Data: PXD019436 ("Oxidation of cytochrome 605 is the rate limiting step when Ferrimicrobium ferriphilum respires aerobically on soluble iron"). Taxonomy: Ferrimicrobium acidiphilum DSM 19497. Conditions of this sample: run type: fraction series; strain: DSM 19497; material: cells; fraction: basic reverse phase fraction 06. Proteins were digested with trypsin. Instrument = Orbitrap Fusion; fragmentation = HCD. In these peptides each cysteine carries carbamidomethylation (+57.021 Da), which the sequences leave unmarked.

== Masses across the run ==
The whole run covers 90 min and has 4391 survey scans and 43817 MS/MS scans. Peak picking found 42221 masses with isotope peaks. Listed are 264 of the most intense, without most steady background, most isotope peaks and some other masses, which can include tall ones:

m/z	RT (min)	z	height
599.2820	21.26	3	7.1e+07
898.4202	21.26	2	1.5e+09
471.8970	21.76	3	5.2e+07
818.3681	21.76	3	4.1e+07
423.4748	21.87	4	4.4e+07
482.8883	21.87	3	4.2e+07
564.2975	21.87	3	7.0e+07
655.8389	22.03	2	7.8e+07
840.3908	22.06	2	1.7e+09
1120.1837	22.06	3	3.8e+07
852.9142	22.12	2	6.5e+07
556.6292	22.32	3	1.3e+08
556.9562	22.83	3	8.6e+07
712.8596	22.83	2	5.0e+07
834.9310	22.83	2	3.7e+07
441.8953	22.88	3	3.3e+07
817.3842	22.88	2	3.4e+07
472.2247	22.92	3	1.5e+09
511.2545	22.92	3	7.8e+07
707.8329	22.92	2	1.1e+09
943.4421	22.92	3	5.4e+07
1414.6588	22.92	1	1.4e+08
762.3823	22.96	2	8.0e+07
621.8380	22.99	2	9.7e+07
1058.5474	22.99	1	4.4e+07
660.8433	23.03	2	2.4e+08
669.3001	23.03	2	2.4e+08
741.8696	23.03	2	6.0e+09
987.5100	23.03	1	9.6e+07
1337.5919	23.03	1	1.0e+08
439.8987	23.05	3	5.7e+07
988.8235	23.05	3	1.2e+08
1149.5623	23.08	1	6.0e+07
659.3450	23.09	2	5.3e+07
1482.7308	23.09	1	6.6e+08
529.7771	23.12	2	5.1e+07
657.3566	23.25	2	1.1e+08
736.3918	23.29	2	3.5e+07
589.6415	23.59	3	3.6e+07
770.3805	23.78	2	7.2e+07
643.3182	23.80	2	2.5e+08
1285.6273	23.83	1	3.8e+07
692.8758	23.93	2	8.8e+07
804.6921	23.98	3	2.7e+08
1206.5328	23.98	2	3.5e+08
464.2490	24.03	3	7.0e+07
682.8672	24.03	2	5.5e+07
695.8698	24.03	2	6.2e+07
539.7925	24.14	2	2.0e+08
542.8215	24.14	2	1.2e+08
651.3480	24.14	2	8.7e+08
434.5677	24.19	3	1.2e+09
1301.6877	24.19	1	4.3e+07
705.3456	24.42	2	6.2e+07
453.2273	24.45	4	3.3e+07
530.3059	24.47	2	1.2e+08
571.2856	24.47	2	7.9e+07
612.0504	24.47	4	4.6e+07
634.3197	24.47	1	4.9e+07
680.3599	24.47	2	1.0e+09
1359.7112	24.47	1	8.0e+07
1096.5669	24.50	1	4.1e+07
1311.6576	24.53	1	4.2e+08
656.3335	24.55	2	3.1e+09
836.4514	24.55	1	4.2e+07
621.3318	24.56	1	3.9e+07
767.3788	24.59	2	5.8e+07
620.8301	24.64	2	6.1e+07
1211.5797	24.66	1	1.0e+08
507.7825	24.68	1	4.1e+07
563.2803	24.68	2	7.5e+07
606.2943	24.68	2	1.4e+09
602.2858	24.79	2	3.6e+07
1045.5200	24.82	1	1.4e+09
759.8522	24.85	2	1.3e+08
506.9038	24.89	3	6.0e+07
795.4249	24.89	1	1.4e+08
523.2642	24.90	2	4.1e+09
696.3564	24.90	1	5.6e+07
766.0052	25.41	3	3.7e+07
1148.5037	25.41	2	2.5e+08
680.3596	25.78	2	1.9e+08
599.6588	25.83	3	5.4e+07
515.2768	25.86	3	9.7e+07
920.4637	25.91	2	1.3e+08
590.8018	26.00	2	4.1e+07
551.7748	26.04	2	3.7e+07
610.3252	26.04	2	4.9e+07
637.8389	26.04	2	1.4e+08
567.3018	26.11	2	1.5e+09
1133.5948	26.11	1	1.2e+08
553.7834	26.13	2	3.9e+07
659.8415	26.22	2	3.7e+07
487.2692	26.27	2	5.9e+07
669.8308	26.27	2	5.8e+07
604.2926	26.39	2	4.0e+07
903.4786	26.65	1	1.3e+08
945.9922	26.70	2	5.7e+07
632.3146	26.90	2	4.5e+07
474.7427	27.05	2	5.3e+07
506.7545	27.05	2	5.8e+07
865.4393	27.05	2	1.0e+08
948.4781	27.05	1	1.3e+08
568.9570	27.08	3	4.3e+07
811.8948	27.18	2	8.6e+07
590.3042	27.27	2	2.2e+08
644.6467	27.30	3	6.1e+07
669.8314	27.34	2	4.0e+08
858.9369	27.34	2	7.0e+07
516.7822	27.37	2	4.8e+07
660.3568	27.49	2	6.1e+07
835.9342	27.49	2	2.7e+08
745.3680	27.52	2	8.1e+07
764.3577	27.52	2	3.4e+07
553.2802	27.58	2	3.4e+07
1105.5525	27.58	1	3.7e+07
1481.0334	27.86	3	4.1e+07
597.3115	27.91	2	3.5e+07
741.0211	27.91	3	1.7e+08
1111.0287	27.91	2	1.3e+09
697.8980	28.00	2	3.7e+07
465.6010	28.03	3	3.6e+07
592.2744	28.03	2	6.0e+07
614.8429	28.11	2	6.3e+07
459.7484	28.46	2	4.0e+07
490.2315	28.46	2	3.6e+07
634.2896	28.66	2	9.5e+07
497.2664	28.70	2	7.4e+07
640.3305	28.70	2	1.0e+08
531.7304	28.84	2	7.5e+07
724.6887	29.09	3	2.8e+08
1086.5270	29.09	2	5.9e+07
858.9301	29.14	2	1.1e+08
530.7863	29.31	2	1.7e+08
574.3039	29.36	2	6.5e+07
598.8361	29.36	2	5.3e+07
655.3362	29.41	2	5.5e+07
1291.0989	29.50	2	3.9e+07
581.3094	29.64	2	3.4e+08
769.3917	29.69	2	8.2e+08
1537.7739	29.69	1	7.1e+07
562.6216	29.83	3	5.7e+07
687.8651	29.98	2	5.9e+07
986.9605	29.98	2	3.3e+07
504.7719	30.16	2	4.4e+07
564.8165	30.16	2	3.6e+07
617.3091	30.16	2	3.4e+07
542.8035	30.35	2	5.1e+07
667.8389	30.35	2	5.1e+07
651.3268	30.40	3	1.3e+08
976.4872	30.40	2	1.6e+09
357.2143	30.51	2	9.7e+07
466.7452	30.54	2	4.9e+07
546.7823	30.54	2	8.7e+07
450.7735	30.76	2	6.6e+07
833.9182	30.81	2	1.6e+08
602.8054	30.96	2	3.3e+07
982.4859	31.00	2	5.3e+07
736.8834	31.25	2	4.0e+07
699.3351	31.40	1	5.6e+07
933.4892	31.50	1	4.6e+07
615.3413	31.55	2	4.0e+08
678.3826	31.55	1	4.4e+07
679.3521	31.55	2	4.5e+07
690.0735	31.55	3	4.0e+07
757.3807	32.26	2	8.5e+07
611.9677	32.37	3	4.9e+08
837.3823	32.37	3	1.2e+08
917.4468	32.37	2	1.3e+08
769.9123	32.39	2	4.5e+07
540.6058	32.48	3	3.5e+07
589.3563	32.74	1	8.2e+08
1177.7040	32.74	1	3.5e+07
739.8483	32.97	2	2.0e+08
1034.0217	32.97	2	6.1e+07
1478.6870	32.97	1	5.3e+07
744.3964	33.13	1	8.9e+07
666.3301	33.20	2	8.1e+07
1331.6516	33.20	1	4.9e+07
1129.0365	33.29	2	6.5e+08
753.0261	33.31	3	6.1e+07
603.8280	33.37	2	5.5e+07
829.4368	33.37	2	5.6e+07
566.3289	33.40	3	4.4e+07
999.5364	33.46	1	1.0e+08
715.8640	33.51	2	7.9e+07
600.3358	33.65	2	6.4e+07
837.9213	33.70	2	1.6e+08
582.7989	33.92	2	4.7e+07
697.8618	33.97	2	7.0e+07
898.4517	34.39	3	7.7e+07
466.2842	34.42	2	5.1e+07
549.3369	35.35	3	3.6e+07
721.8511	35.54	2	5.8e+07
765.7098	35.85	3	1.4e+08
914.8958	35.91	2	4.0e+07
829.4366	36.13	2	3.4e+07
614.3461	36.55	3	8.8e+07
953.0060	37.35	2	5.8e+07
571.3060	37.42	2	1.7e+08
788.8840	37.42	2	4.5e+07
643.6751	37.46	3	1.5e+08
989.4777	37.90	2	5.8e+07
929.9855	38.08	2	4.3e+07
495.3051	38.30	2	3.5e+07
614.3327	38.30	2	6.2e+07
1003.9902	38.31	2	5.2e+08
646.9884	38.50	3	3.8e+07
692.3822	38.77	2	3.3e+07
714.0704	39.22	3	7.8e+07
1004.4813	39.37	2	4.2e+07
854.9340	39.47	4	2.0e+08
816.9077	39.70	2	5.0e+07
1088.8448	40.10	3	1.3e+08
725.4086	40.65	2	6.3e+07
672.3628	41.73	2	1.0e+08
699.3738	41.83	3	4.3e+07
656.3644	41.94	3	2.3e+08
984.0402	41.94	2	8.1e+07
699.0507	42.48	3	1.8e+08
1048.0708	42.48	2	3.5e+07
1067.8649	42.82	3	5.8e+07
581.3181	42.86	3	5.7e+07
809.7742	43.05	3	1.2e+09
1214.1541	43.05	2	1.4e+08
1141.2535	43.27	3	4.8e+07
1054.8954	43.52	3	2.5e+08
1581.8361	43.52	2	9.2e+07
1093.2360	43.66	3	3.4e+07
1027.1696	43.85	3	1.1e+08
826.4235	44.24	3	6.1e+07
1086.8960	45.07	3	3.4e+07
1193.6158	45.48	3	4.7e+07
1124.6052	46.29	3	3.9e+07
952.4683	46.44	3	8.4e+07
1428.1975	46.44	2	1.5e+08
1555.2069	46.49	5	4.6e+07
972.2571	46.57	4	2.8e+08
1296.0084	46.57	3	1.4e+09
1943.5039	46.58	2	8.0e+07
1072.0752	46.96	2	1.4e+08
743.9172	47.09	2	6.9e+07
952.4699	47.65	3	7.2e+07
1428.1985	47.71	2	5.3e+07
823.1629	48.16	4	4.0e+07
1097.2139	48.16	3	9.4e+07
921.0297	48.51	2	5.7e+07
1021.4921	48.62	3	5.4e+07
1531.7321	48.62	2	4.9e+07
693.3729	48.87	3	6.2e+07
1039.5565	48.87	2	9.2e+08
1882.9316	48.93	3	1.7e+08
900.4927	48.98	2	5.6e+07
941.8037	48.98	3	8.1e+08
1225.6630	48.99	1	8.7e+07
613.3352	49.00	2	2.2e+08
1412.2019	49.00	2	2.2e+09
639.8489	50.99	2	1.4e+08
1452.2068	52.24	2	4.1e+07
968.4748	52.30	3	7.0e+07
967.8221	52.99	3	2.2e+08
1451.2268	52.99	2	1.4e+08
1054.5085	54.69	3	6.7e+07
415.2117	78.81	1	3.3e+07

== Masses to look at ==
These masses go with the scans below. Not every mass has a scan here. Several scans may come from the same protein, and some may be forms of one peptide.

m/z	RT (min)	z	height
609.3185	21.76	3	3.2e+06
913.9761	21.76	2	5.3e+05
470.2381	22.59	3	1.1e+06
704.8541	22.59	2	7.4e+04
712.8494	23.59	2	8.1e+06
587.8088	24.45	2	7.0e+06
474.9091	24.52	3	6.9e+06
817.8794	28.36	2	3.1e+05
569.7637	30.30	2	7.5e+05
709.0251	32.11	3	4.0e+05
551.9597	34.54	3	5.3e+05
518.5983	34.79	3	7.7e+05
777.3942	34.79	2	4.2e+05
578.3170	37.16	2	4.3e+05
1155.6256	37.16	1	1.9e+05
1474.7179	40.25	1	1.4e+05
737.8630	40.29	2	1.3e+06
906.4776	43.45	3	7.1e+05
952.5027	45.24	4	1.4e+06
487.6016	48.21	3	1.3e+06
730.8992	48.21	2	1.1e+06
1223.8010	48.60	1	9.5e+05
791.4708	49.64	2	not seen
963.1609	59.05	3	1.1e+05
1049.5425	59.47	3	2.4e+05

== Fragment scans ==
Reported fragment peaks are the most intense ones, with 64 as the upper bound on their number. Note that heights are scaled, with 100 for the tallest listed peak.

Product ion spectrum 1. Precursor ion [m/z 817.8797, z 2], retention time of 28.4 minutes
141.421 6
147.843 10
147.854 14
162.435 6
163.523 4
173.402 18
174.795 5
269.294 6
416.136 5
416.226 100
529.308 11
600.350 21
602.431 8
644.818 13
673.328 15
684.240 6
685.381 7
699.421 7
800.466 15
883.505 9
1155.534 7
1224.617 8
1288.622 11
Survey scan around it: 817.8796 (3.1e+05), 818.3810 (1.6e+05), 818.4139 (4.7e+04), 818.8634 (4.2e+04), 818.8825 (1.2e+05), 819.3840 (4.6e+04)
Ranking: {"TGMGPDEM(+15.99)TVAIPGSR": "90%"}
Peaks accounted for:
y4+ 416.226
y6+ 600.350
y8+ 800.466
y13++ 673.328
y12++ 644.818
y5+ 529.308
y12+ 1288.622
y9-CH4SO+ 883.505
y7+ 699.421
b12-CH4SO+ 1155.534

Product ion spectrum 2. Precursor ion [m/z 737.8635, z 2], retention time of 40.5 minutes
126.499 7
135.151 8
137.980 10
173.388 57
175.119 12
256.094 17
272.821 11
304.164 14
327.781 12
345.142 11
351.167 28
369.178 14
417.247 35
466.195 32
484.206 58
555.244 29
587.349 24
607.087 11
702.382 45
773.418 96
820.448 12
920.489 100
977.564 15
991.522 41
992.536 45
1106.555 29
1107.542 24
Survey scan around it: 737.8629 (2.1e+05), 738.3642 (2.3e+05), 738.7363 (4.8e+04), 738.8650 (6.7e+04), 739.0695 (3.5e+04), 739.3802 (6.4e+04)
Ranking: {"(-17.03)-QVGTDAFADAVIER": "99%"}
Peaks accounted for:
y8+ 920.489
y7+ 773.418
b5+ 484.206
y6+ 702.382
y9+ 991.522
y3+ 417.247
b5-H2O+ 466.195
y10+ 1106.555
b6+ 555.244
b4-H2O+ 351.167
y5+ 587.349
y2+ 304.164
b4+ 369.178
y1+ 175.119
internal-GTDA 345.142

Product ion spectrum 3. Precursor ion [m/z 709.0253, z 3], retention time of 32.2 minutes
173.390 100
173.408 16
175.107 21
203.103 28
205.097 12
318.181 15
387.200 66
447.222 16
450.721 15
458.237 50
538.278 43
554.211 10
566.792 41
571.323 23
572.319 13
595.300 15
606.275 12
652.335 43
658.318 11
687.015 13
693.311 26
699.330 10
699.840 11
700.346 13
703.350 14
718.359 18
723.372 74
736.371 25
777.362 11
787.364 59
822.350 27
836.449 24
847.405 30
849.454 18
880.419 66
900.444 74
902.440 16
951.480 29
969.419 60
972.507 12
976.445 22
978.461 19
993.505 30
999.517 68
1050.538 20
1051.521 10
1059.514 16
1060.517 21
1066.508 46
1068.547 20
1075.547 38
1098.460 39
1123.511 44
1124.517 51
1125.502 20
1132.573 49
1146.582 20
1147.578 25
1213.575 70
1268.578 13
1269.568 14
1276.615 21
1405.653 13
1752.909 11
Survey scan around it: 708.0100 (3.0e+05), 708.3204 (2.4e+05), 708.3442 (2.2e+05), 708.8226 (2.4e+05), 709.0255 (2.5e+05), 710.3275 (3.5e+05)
Ranking: {"HITVAEGDGIGPEIM(+15.99)EATLR": "90%"}
Peaks accounted for:
b9+ 880.419
y10+ 1132.573
y9++ 538.278
y10++ 566.792
y9+ 1075.547
b10+ 993.505
y6+ 736.371
b12+ 1147.578
y5-H2O+ 571.323
b13+ 1276.615
y7+ 849.454
y6-H2O+ 718.359
precursor-NH3+++ 703.350
y13-H2O++ 700.346
Another precursor seems to contribute: VRESGEELVFEEM(+15.99)LAPDR, charge 3, m/z 708.01; its peaks: y3+ 387.200, y4+ 458.237, b6+ 658.318, b7+ 787.364, y7+ 847.405, b8+ 900.444, y8+ 976.445, b9+ 999.517, y9+ 1123.511, b10+ 1146.582

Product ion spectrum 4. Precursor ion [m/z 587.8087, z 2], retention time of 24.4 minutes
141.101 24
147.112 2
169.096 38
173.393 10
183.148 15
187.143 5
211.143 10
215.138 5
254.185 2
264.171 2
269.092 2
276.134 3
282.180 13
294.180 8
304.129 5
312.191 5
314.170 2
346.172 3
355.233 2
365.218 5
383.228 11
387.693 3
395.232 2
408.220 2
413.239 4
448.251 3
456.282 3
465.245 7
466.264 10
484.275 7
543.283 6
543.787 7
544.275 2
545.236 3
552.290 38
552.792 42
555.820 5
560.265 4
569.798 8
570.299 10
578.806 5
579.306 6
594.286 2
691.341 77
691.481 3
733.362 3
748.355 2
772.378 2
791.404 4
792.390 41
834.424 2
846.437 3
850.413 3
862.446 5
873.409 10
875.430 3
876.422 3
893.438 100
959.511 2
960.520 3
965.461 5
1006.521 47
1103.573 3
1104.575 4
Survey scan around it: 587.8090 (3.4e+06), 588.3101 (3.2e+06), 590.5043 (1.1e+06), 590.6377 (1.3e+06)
Ranking: {"APITTPQ(+0.98)GGGFK": "99%"}
Peaks accounted for:
y9+ 893.438
y7+ 691.341
y10+ 1006.521
y11++ 13C 552.792
y8+ 792.390
y11++ 552.290
b2+ 169.096
a2+ 141.101
internal-PI-CO 183.148
b3+ 282.180
b4+ 383.228
internal-PI 211.143
b5-H2O+ 466.264
y2+ 294.180
y5+ 465.245
y11-H2O++ 13C 543.787
b5+ 484.275
y11-H2O++ 543.283
precursor-H2O++ 13C 579.306
internal-PIT 312.191
b4-H2O+ 365.218
internal-IT-CO 187.143
precursor-H2O++ 578.806
internal-IT 215.138
y11+ 13C 1104.575
internal-PITT 413.239
y9-H2O+ 875.430
y8-H2O++ 387.693
y7++ 346.172
y11+ 1103.573
y9-NH3+ 876.422
a5+ 456.282
internal-PQ(+0.98)GGGF 545.236
b3-H2O+ 264.171
y6+ 594.286
a3+ 254.185
y1+ 147.112
a4+ 355.233
y4+ 408.220

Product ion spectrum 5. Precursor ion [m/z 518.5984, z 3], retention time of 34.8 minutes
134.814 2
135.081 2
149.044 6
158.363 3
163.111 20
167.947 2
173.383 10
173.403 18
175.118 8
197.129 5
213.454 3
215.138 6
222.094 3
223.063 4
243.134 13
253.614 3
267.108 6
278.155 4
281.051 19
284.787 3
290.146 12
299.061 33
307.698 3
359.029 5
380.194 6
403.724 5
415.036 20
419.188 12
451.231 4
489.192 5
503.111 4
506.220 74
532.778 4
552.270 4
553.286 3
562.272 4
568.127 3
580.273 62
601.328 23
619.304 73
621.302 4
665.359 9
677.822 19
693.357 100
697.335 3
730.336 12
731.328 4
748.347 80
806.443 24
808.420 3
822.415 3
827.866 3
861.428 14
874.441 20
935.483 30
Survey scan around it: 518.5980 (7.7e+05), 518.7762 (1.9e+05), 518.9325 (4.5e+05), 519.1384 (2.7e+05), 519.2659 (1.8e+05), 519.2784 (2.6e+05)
Ranking: {"HQ(+0.98)LAEILEISEDR": "98%"}
Peaks accounted for:
b6+ 693.357
y6+ 748.347
y4+ 506.220
y5+ 619.304
b5+ 580.273
b8+ 935.483
b7+ 806.443
y7+ 861.428
internal-Q(+0.98)L 243.134
y2+ 290.146
y6-H2O+ 730.336
y3+ 419.188
a6+ 665.359
y1+ 175.118
b2+ 267.108
internal-Q(+0.98)L-CO 215.138
b3+ 380.194
b7++ 403.724
y4-NH3+ 489.192
b4+ 451.231
y4++ 253.614

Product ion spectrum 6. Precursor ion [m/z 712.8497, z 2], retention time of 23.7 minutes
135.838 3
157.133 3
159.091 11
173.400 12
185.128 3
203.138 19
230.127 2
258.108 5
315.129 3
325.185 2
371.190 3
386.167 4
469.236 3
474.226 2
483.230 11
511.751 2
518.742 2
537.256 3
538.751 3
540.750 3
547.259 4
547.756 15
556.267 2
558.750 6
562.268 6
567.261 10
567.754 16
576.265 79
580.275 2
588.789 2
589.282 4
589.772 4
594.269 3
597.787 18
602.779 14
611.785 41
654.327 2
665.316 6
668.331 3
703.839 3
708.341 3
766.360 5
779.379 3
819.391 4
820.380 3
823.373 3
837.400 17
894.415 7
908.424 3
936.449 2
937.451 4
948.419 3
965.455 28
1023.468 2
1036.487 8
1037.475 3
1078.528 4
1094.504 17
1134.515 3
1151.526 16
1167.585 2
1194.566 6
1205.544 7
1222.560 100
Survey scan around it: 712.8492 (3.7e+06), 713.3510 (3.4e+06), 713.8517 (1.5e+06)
Ranking: {"WAAAHQTAQEGAIA": "99%"}
Peaks accounted for:
b12+ 1222.560
b11++ 576.265
b12++ 611.785
b9+ 965.455
y2+ 203.138
b10+ 1094.504
b8+ 837.400
b11+ 1151.526
b11-NH3++ 567.754
b10++ 547.756
b12-H2O++ 602.779
b9++ 483.230
Imm-W 159.091
b11-H2O++ 567.261
b12-NH3+ 1205.544
a12+ 1194.566
b6+ 665.316
b7+ 766.360
internal-QE 258.108
b8-H2O+ 819.391
internal-AQEG 386.167
y11-H2O+ 1078.528
b13++ 668.331
b9-NH3+ 948.419
b5+ 537.256
b8-NH3+ 820.380
b10-H2O++ 538.751
internal-EGAI 371.190
precursor-H2O++ 703.839
y2-H2O+ 185.128
internal-QEG 315.129
b11-NH3+ 1134.515
y12+ 1167.585
a2+ 230.127
b9-H2O++ 474.226

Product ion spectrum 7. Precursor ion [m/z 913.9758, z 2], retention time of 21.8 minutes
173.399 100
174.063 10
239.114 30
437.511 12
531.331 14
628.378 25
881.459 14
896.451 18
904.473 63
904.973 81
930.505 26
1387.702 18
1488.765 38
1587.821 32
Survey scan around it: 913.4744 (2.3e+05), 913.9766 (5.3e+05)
Ranking: {"HTVTTEQVNSTPVGTVR as its M+1 isotope": "90%"}
Peaks accounted for:
precursor-NH3++ 904.973
precursor-H2O++ 904.473
y14+ 1488.765
y15+ 1587.821
b2+ 239.114
y9+ 930.505
y6+ 628.378
b8+ 896.451
y13+ 1387.702
y5+ 531.331

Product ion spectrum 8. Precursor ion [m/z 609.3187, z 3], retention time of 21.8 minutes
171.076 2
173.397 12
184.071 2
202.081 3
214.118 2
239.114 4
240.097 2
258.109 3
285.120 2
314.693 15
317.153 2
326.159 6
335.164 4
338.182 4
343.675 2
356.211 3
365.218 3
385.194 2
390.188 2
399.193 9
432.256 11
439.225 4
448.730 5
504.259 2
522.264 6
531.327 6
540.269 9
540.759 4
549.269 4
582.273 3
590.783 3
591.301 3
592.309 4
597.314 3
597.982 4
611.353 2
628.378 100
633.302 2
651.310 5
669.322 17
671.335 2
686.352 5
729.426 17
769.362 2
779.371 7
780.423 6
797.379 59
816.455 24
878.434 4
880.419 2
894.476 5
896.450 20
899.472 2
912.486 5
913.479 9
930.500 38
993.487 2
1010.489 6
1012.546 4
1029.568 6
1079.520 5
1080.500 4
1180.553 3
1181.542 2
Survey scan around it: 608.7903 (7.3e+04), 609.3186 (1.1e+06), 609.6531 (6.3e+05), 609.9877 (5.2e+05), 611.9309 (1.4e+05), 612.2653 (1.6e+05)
Ranking: {"HTVTTEQVNSTPVGTVR": "99%"}
Peaks accounted for:
y6+ 628.378
b7+ 797.379
y9+ 930.500
y8+ 816.455
b8+ 896.450
y7+ 729.426
b6+ 669.322
y6++ 314.693
y4+ 432.256
y9-NH3+ 913.479
b7++ 399.193
b7-H2O+ 779.371
b5-H2O+ 522.264
b6-H2O++ 326.159
b9+ 1010.489
y10+ 1029.568
y5+ 531.327
b8++ 448.730
b10-H2O+ 1079.520
b6-H2O+ 651.310
y9-H2O+ 912.486
b8-H2O+ 878.434
b10++ 549.269
b3+ 338.182
b6++ 335.164
b4+ 439.225
b10-NH3+ 1080.500
y10-NH3+ 1012.546
b2+ 239.114
y7++ 365.218
b11-H2O++ 590.783
b11-H2O+ 1180.553
internal-EQ 258.109
y7-H2O++ 356.211
internal-NS 202.081
internal-EQ-H2O 240.097
y6-NH3+ 611.353
b11-NH3+ 1181.542
internal-VN 214.118
b7-H2O++ 390.188
internal-NS-H2O 184.071

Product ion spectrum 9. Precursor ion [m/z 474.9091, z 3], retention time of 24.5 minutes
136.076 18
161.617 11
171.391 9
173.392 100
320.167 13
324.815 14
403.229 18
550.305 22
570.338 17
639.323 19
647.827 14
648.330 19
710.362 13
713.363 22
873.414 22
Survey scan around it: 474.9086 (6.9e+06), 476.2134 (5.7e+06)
Ranking: {"GAGRPEAAYFVER": "90%"}
Peaks accounted for:
b9+ 873.414
y4+ 550.305
y5+ 713.363
b7+ 639.323
y11++ 13C 648.330
Imm-Y 136.076
y3+ 403.229
y11++ 647.827
b7++ 320.167
b8+ 710.362

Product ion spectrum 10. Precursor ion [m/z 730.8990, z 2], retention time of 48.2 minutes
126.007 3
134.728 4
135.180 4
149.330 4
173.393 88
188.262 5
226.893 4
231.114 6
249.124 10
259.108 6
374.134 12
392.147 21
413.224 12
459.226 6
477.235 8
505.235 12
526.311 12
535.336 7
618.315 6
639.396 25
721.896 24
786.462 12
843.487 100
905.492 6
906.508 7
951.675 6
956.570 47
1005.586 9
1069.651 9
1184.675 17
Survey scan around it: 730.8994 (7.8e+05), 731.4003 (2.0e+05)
Ranking: {"EFDLLGFLLTHR": "99%"}
Peaks accounted for:
y7+ 843.487
y8+ 956.570
y5+ 639.396
precursor-H2O++ 721.896
b3+ 392.147
y10+ 1184.675
y6+ 786.462
y3+ 413.224
y4+ 526.311
b4+ 505.235
b3-H2O+ 374.134
a2+ 249.124
y9+ 1069.651
a4+ 477.235
y9++ 535.336
b5+ 618.315
b2-H2O+ 259.108

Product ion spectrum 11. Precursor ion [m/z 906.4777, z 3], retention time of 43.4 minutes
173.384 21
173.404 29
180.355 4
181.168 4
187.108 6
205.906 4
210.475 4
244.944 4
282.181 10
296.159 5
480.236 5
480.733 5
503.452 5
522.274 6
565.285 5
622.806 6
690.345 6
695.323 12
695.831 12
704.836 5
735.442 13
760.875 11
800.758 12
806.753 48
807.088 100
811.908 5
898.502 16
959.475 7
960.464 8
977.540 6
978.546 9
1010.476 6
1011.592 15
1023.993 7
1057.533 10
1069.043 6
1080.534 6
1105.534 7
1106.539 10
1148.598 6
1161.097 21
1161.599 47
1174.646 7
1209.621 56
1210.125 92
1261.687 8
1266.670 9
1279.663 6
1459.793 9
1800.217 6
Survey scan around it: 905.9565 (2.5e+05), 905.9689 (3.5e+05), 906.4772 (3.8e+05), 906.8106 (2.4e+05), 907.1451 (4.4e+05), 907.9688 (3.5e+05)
Ranking: {"VSLPPSPLQHDSPTSYLYFTNLLK": "90%"}
Peaks accounted for:
y21+++ 13C 807.088
y21++ 13C 1210.125
y21++ 1209.621
y21+++ 806.753
y20++ 13C 1161.599
y20++ 1161.097
y7+ 898.502
y8+ 1011.592
y6+ 735.442
b3-H2O+ 282.181
y12+ 1459.793
y10+ 1261.687
y9+ 1174.646
y18++ 1069.043
b2+ 187.108

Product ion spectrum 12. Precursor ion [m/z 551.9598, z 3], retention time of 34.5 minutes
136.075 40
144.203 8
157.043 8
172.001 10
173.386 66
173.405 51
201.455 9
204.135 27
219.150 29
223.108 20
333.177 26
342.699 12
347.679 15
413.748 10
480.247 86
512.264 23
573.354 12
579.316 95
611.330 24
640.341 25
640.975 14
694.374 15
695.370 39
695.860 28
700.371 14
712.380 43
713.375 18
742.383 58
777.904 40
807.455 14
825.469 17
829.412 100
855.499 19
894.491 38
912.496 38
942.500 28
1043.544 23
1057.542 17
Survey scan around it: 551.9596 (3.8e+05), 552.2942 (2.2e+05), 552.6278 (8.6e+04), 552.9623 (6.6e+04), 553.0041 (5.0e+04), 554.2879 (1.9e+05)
Ranking: {"VFQHVTLSYVFEGK": "99%"}
Peaks accounted for:
y7+ 829.412
y5+ 579.316
y4+ 480.247
y6+ 742.383
b6+ 712.380
y13++ 777.904
Imm-Y 136.075
y12-H2O++ 695.370
b8-H2O+ 894.491
b8+ 912.496
a2+ 219.150
y8+ 942.500
y12-NH3++ 695.860
y2+ 204.135
y3+ 333.177
y11++ 640.341
b5+ 611.330
y9+ 1043.544
b4+ 512.264
b7+ 825.469
b9-H2O+ 1057.542
b6-H2O+ 694.374
b7-H2O+ 807.455

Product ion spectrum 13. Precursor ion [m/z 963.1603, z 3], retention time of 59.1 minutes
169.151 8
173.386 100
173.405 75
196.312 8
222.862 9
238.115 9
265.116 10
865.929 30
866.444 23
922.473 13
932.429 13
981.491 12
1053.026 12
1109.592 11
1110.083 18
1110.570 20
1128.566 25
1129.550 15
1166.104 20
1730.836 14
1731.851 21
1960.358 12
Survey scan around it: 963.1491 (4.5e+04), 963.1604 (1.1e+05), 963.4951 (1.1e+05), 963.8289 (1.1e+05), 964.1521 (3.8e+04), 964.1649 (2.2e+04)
Ranking: {"EVGDGVILNFLPASLAEMVVSEFSAHR": "60%", "other": "40%"}
Peaks accounted for:
y16++ 865.929
y16+ 13C 1731.851
y21++ 1166.104
y16+ 1730.836
y17++ 922.473
y19++ 1053.026
y20++ 1109.592

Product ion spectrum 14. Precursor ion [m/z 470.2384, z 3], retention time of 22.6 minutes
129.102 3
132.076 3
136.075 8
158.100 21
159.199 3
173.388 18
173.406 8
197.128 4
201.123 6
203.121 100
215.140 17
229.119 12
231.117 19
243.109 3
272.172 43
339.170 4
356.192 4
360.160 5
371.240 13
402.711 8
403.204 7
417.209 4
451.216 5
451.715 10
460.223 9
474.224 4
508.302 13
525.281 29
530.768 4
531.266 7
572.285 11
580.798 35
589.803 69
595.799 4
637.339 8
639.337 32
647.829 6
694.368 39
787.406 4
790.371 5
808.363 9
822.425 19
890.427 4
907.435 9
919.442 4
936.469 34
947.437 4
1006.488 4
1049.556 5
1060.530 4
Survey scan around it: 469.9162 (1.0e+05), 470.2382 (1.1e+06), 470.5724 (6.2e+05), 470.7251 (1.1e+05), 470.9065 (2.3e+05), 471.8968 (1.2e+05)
Ranking: {"MVEINQGEHVPR": "99%"}
Peaks accounted for:
a2+ 203.121
y10++ 589.803
y2+ 272.172
y6+ 694.368
y10-H2O++ 580.798
y8+ 936.469
y11++ 639.337
y9++ 525.281
b2+ 231.117
y7+ 822.425
y3+ 371.240
y4+ 508.302
internal-VE 229.119
y8-NH3++ 460.223
y7-H2O++ 402.711
y5+ 637.339
y7-NH3++ 403.204
internal-VE-CO 201.123
b3+ 360.160
y9+ 1049.556
y6-NH3++ 339.170
y8-NH3+ 919.442
internal-INQ 356.192
internal-VP 197.128
internal-NQ 243.109

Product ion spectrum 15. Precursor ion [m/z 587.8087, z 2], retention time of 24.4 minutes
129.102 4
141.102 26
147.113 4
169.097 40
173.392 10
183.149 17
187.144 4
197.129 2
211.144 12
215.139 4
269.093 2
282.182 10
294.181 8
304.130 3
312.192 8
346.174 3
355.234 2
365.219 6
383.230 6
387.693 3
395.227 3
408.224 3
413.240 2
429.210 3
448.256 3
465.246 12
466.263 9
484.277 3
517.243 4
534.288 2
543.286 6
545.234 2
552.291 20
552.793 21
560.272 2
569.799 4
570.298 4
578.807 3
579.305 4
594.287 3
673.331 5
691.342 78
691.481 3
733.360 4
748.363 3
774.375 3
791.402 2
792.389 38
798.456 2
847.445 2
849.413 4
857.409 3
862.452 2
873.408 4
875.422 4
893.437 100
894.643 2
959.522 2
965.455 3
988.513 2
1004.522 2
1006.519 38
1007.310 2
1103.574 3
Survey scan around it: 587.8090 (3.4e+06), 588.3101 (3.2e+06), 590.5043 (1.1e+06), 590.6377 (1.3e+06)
The same precursor as scan 4 and at about the same time. Shared peaks include that scan's y6+, y7+, y7++, y8+, y9+, y10+, y11+ and y11++.
Ranking: {"APITTPQ(+0.98)GGGFK": "99%"}
Peaks accounted for:
y9+ 893.437
y7+ 691.342
b2+ 169.097
y10+ 1006.519
y8+ 792.389
a2+ 141.102
y11++ 13C 552.793
y11++ 552.291
internal-PI-CO 183.149
y5+ 465.246
internal-PI 211.144
b3+ 282.182
b5-H2O+ 466.263
y2+ 294.181
internal-PIT 312.192
b4+ 383.230
b4-H2O+ 365.219
y11-H2O++ 543.286
internal-IT 215.139
internal-IT-CO 187.144
y9-H2O+ 875.422
y1-H2O+ 129.102
y1+ 147.113
precursor-H2O++ 13C 579.305
precursor-H2O++ 578.807
y6+ 594.287
y11+ 1103.574
y8-H2O+ 774.375
y4+ 408.224
b5+ 484.277
y7++ 346.174
y8-H2O++ 387.693
a4+ 355.234
internal-PITT 413.240
y10-H2O+ 988.513
internal-PQ(+0.98)GGGF 545.234
internal-IT-H2O 197.129

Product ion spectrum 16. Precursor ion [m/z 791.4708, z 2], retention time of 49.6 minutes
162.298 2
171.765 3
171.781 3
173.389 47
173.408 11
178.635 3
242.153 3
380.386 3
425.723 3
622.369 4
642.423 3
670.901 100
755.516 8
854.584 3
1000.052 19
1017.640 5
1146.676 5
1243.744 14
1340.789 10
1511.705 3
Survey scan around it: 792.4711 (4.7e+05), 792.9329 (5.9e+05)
Ranking: {"GAIPPEYVLAVLLAR": "99%"}
Peaks accounted for:
y12++ 670.901
y11+ 1243.744
y12+ 1340.789
y7+ 755.516
y9+ 1017.640
y10+ 1146.676
y11++ 622.369
y8+ 854.584
y6+ 642.423
b3+ 242.153

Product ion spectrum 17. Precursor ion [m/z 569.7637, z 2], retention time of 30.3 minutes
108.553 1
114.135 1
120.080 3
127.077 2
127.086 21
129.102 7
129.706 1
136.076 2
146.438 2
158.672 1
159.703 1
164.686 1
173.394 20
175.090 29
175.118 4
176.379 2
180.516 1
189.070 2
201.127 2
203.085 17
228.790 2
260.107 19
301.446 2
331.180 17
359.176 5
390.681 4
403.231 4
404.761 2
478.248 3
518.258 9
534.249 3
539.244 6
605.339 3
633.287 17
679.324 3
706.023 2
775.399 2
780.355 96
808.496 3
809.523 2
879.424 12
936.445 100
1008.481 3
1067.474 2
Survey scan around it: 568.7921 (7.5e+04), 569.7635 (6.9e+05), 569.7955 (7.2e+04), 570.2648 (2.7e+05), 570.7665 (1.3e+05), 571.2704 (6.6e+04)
Ranking: {"AMGVFDDVER": "99%"}
Peaks accounted for:
y8+ 936.445
y6+ 780.355
a2+ 175.090
b3+ 260.107
y5+ 633.287
a4+ 331.180
b2+ 203.085
y7+ 879.424
y4+ 518.258
b4+ 359.176
y3+ 403.231
y1+ 175.118
y6++ 390.681
y9++ 534.249
Imm-F 120.080
internal-MG 189.070

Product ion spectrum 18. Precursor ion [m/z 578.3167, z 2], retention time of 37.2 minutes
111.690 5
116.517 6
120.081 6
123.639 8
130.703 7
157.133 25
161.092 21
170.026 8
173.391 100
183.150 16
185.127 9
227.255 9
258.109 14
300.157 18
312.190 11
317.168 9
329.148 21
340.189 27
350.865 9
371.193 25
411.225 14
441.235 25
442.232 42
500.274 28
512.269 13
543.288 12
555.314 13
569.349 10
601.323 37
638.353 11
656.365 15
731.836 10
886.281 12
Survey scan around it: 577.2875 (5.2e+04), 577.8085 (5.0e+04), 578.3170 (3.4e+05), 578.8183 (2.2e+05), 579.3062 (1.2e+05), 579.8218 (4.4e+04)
Ranking: {"AIDAAITPLEAA": "99%"}
Peaks accounted for:
b5+ 442.232
y6+ 601.323
y5+ 500.274
internal-PLE 340.189
b4+ 371.193
a2+ 157.133
internal-TPLE 441.235
y2+ 161.092
b3+ 300.157
b7+ 656.365
internal-DAA 258.109
internal-PLEA 411.225
b6+ 555.314
b7-H2O+ 638.353
b2+ 185.127

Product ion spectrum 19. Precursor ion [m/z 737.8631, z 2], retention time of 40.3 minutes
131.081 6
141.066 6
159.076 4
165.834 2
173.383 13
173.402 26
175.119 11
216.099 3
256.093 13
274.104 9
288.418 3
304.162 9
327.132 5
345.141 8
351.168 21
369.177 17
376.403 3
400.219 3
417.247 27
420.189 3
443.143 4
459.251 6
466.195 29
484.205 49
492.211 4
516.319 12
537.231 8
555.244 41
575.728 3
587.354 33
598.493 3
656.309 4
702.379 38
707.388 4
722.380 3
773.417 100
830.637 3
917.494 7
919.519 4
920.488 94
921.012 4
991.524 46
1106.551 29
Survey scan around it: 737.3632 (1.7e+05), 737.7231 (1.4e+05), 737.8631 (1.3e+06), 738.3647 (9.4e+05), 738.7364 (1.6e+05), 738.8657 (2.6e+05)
The same precursor as scan 2 and at about the same time. The peaks in common include that scan's y2+, y3+, y5+, y6+, y7+, y8+, y9+ and y10+.
Ranking: {"(-17.03)-QVGTDAFADAVIER": "99%"}
Peaks accounted for:
y7+ 773.417
y8+ 920.488
b5+ 484.205
y9+ 991.524
b6+ 555.244
y6+ 702.379
y5+ 587.354
y10+ 1106.551
b5-H2O+ 466.195
y3+ 417.247
b4-H2O+ 351.168
b4+ 369.177
internal-GTD-H2O 256.093
y4+ 516.319
y1+ 175.119
y2+ 304.162
internal-GTD 274.104
internal-GTDA 345.141
b6-H2O+ 537.231
internal-GT-CO 131.081
internal-GT-H2O 141.066
internal-GT 159.076
y3-NH3+ 400.219

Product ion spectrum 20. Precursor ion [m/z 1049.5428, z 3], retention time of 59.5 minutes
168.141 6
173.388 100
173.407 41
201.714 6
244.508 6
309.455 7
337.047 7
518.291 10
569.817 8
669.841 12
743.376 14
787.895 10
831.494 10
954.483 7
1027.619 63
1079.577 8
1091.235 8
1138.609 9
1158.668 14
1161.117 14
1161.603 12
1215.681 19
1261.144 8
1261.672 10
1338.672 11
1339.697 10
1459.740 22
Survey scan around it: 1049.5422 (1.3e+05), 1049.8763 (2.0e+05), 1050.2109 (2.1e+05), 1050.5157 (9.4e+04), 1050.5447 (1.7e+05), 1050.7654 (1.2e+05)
Ranking: {"APTDGGVAALTLAMSFAIDEGMPVTLVSGLGGK": "90%"}
Peaks accounted for:
y11+ 1027.619
y15+ 1459.740
y13+ 1215.681
y12+ 1158.668
b15-H2O+ 1338.672
y9+ 831.494
y6+ 518.291
b13+ 1138.609
b11+ 954.483

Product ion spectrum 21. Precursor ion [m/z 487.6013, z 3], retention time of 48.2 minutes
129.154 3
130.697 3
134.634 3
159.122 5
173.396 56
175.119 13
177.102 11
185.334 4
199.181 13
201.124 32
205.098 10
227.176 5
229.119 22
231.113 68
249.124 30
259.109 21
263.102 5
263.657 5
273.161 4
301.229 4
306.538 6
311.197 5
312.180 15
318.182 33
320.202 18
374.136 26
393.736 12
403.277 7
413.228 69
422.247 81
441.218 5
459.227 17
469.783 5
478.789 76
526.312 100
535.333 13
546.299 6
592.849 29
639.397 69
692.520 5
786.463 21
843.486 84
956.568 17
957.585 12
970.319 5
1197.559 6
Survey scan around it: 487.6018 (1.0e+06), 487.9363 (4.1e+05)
The same neutral mass as scan 10, in a different charge state and at about the same time. Shared peaks include that scan's y3+, y4+, y5+, y6+, y7+, y8+ and y9++.
Ranking: {"EFDLLGFLLTHR": "99%"}
Peaks accounted for:
y4+ 526.312
y7+ 843.486
y7++ 422.247
y8++ 478.789
y3+ 413.228
y5+ 639.397
internal-LGF 318.182
internal-DL-CO 201.124
a2+ 249.124
y10++ 592.849
b3-H2O+ 374.136
internal-DL 229.119
b2-H2O+ 259.109
y6+ 786.463
y5++ 320.202
y8+ 956.568
y2+ 312.180
y1+ 175.119
y9++ 535.333
internal-LL-CO 199.181
y6++ 393.736
internal-GF-CO 177.102
internal-GF 205.098
y8-H2O++ 469.783
y4++ 263.657
internal-LL 227.176
y5-H2O++ 311.197
internal-FD 263.102

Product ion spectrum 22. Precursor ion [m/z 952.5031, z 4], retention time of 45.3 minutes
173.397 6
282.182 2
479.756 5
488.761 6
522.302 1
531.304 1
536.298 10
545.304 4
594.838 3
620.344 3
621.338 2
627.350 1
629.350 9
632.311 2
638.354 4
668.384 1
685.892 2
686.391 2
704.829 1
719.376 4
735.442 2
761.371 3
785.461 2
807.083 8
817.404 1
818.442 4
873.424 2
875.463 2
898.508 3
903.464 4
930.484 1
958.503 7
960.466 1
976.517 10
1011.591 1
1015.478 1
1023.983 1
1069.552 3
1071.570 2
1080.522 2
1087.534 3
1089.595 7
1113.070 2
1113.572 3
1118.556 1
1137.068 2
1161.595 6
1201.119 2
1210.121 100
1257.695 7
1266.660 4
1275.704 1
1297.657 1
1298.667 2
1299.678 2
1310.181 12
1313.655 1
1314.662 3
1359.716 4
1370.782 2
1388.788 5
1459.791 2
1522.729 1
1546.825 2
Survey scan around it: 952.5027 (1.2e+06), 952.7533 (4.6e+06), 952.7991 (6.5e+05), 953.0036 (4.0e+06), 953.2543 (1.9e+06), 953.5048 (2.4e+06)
Compared with scan 11, this peptide measures about 1089.57 Da heavier. Recurring here: scan 11's y6+, y7+, y8+ and y12+.
Ranking: {"SSTKPAFVGTLVSLPPSPLQ(+0.98)HDSPTSYLYFTNLLK": "80%", "other": "20%"}
Peaks accounted for:
y21++ 1210.121
y23++ 1310.181
b11-H2O++ 536.298
b10+ 976.517
b13-H2O++ 629.350
y21+++ 807.083
b11+ 1089.595
b13-H2O+ 1257.695
b10-H2O+ 958.503
b10++ 488.761
y20++ 1161.595
b14+ 1388.788
b10-H2O++ 479.756
y24++ 1359.716
b11++ 545.304
b8+ 818.442
y22++ 1266.660
b13++ 638.354
b7+ 719.376
y7+ 898.508
b12++ 594.838
y18++ 1069.552
y19++ 13C 1113.572
b9+ 875.463
y21-H2O++ 1201.119
b14-NH3++ 686.391
y13+ 1546.825
b14-H2O+ 1370.782
y6+ 735.442
b14-H2O++ 685.892
y19++ 1113.070
y12+ 1459.791
y8+ 1011.591
b13+ 1275.704

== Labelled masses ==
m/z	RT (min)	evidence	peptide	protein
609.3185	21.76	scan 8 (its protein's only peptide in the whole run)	HTVTTEQVNSTPVGTVR	Uncharacterized protein (A0A0D8FTN0) (rests on one peptide)
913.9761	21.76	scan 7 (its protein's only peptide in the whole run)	HTVTTEQVNSTPVGTVR as its M+1 isotope	Uncharacterized protein (A0A0D8FTN0) (rests on one peptide)
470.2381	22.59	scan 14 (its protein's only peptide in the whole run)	MVEINQGEHVPR	Uncharacterized protein (A0A0D8FWZ2) (rests on one peptide)
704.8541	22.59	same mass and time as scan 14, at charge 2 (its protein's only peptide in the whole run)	MVEINQGEHVPR	Uncharacterized protein (A0A0D8FWZ2) (rests on one peptide)
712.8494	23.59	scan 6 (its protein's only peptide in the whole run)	WAAAHQTAQEGAIA	cutS (rests on one peptide)
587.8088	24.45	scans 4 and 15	APITTPQ(+0.98)GGGFK	icd1
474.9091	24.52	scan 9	GAGRPEAAYFVER	cdhA
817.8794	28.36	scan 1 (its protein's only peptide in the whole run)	TGMGPDEM(+15.99)TVAIPGSR	Uncharacterized protein (A0A0D8FTN6) (rests on one peptide)
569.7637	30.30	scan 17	AMGVFDDVER	gloB3
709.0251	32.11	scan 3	HITVAEGDGIGPEIM(+15.99)EATLR	icd1
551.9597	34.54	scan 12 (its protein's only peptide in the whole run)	VFQHVTLSYVFEGK	Lipoprotein (A0A0D8FVK3) (rests on one peptide)
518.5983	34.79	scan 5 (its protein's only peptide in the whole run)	HQ(+0.98)LAEILEISEDR	acpP1 (rests on one peptide)
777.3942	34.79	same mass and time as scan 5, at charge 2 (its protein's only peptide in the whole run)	HQ(+0.98)LAEILEISEDR	acpP1 (rests on one peptide)
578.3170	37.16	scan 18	AIDAAITPLEAA	gloB3
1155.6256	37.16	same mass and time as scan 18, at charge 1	AIDAAITPLEAA	gloB3
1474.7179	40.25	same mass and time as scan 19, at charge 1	(-17.03)-QVGTDAFADAVIER	icd1
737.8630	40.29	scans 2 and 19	(-17.03)-QVGTDAFADAVIER	icd1
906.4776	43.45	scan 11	VSLPPSPLQHDSPTSYLYFTNLLK	Uncharacterized protein (A0A0D8FWT2)
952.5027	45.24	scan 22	SSTKPAFVGTLVSLPPSPLQ(+0.98)HDSPTSYLYFTNLLK (uncertain)	Uncharacterized protein (A0A0D8FWT2), if the peptide is right
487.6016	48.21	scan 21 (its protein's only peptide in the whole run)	EFDLLGFLLTHR	regX31 (rests on one peptide)
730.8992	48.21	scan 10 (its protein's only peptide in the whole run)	EFDLLGFLLTHR	regX31 (rests on one peptide)
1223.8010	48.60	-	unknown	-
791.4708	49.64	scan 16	GAIPPEYVLAVLLAR	cdhA
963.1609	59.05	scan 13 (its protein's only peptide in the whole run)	EVGDGVILNFLPASLAEMVVSEFSAHR (uncertain)	fgd1, if the peptide is right (rests on one peptide)
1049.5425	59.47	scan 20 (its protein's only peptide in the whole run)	APTDGGVAALTLAMSFAIDEGMPVTLVSGLGGK	tsaD1 (rests on one peptide)

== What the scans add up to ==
- Scans 2, 3, 4, 15 and 19: 3 peptides of Isocitrate dehydrogenase [NADP] (icd1, A0A0D8FWG7). These scans cover residues 8-27, 73-84 and 329-342 of its 483 residues.
- Scans 9 and 16: 2 peptides of Caffeine dehydrogenase subunit alpha (cdhA, A0A0D8FVF0). These scans cover residues 275-289 and 386-398 of its 791 residues.
- Scans 17 and 18: 2 peptides of Hydroxyacylglutathione hydrolase (gloB3, A0A0D8FSA8). These scans cover residues 205-214 and 226-237 of its 295 residues.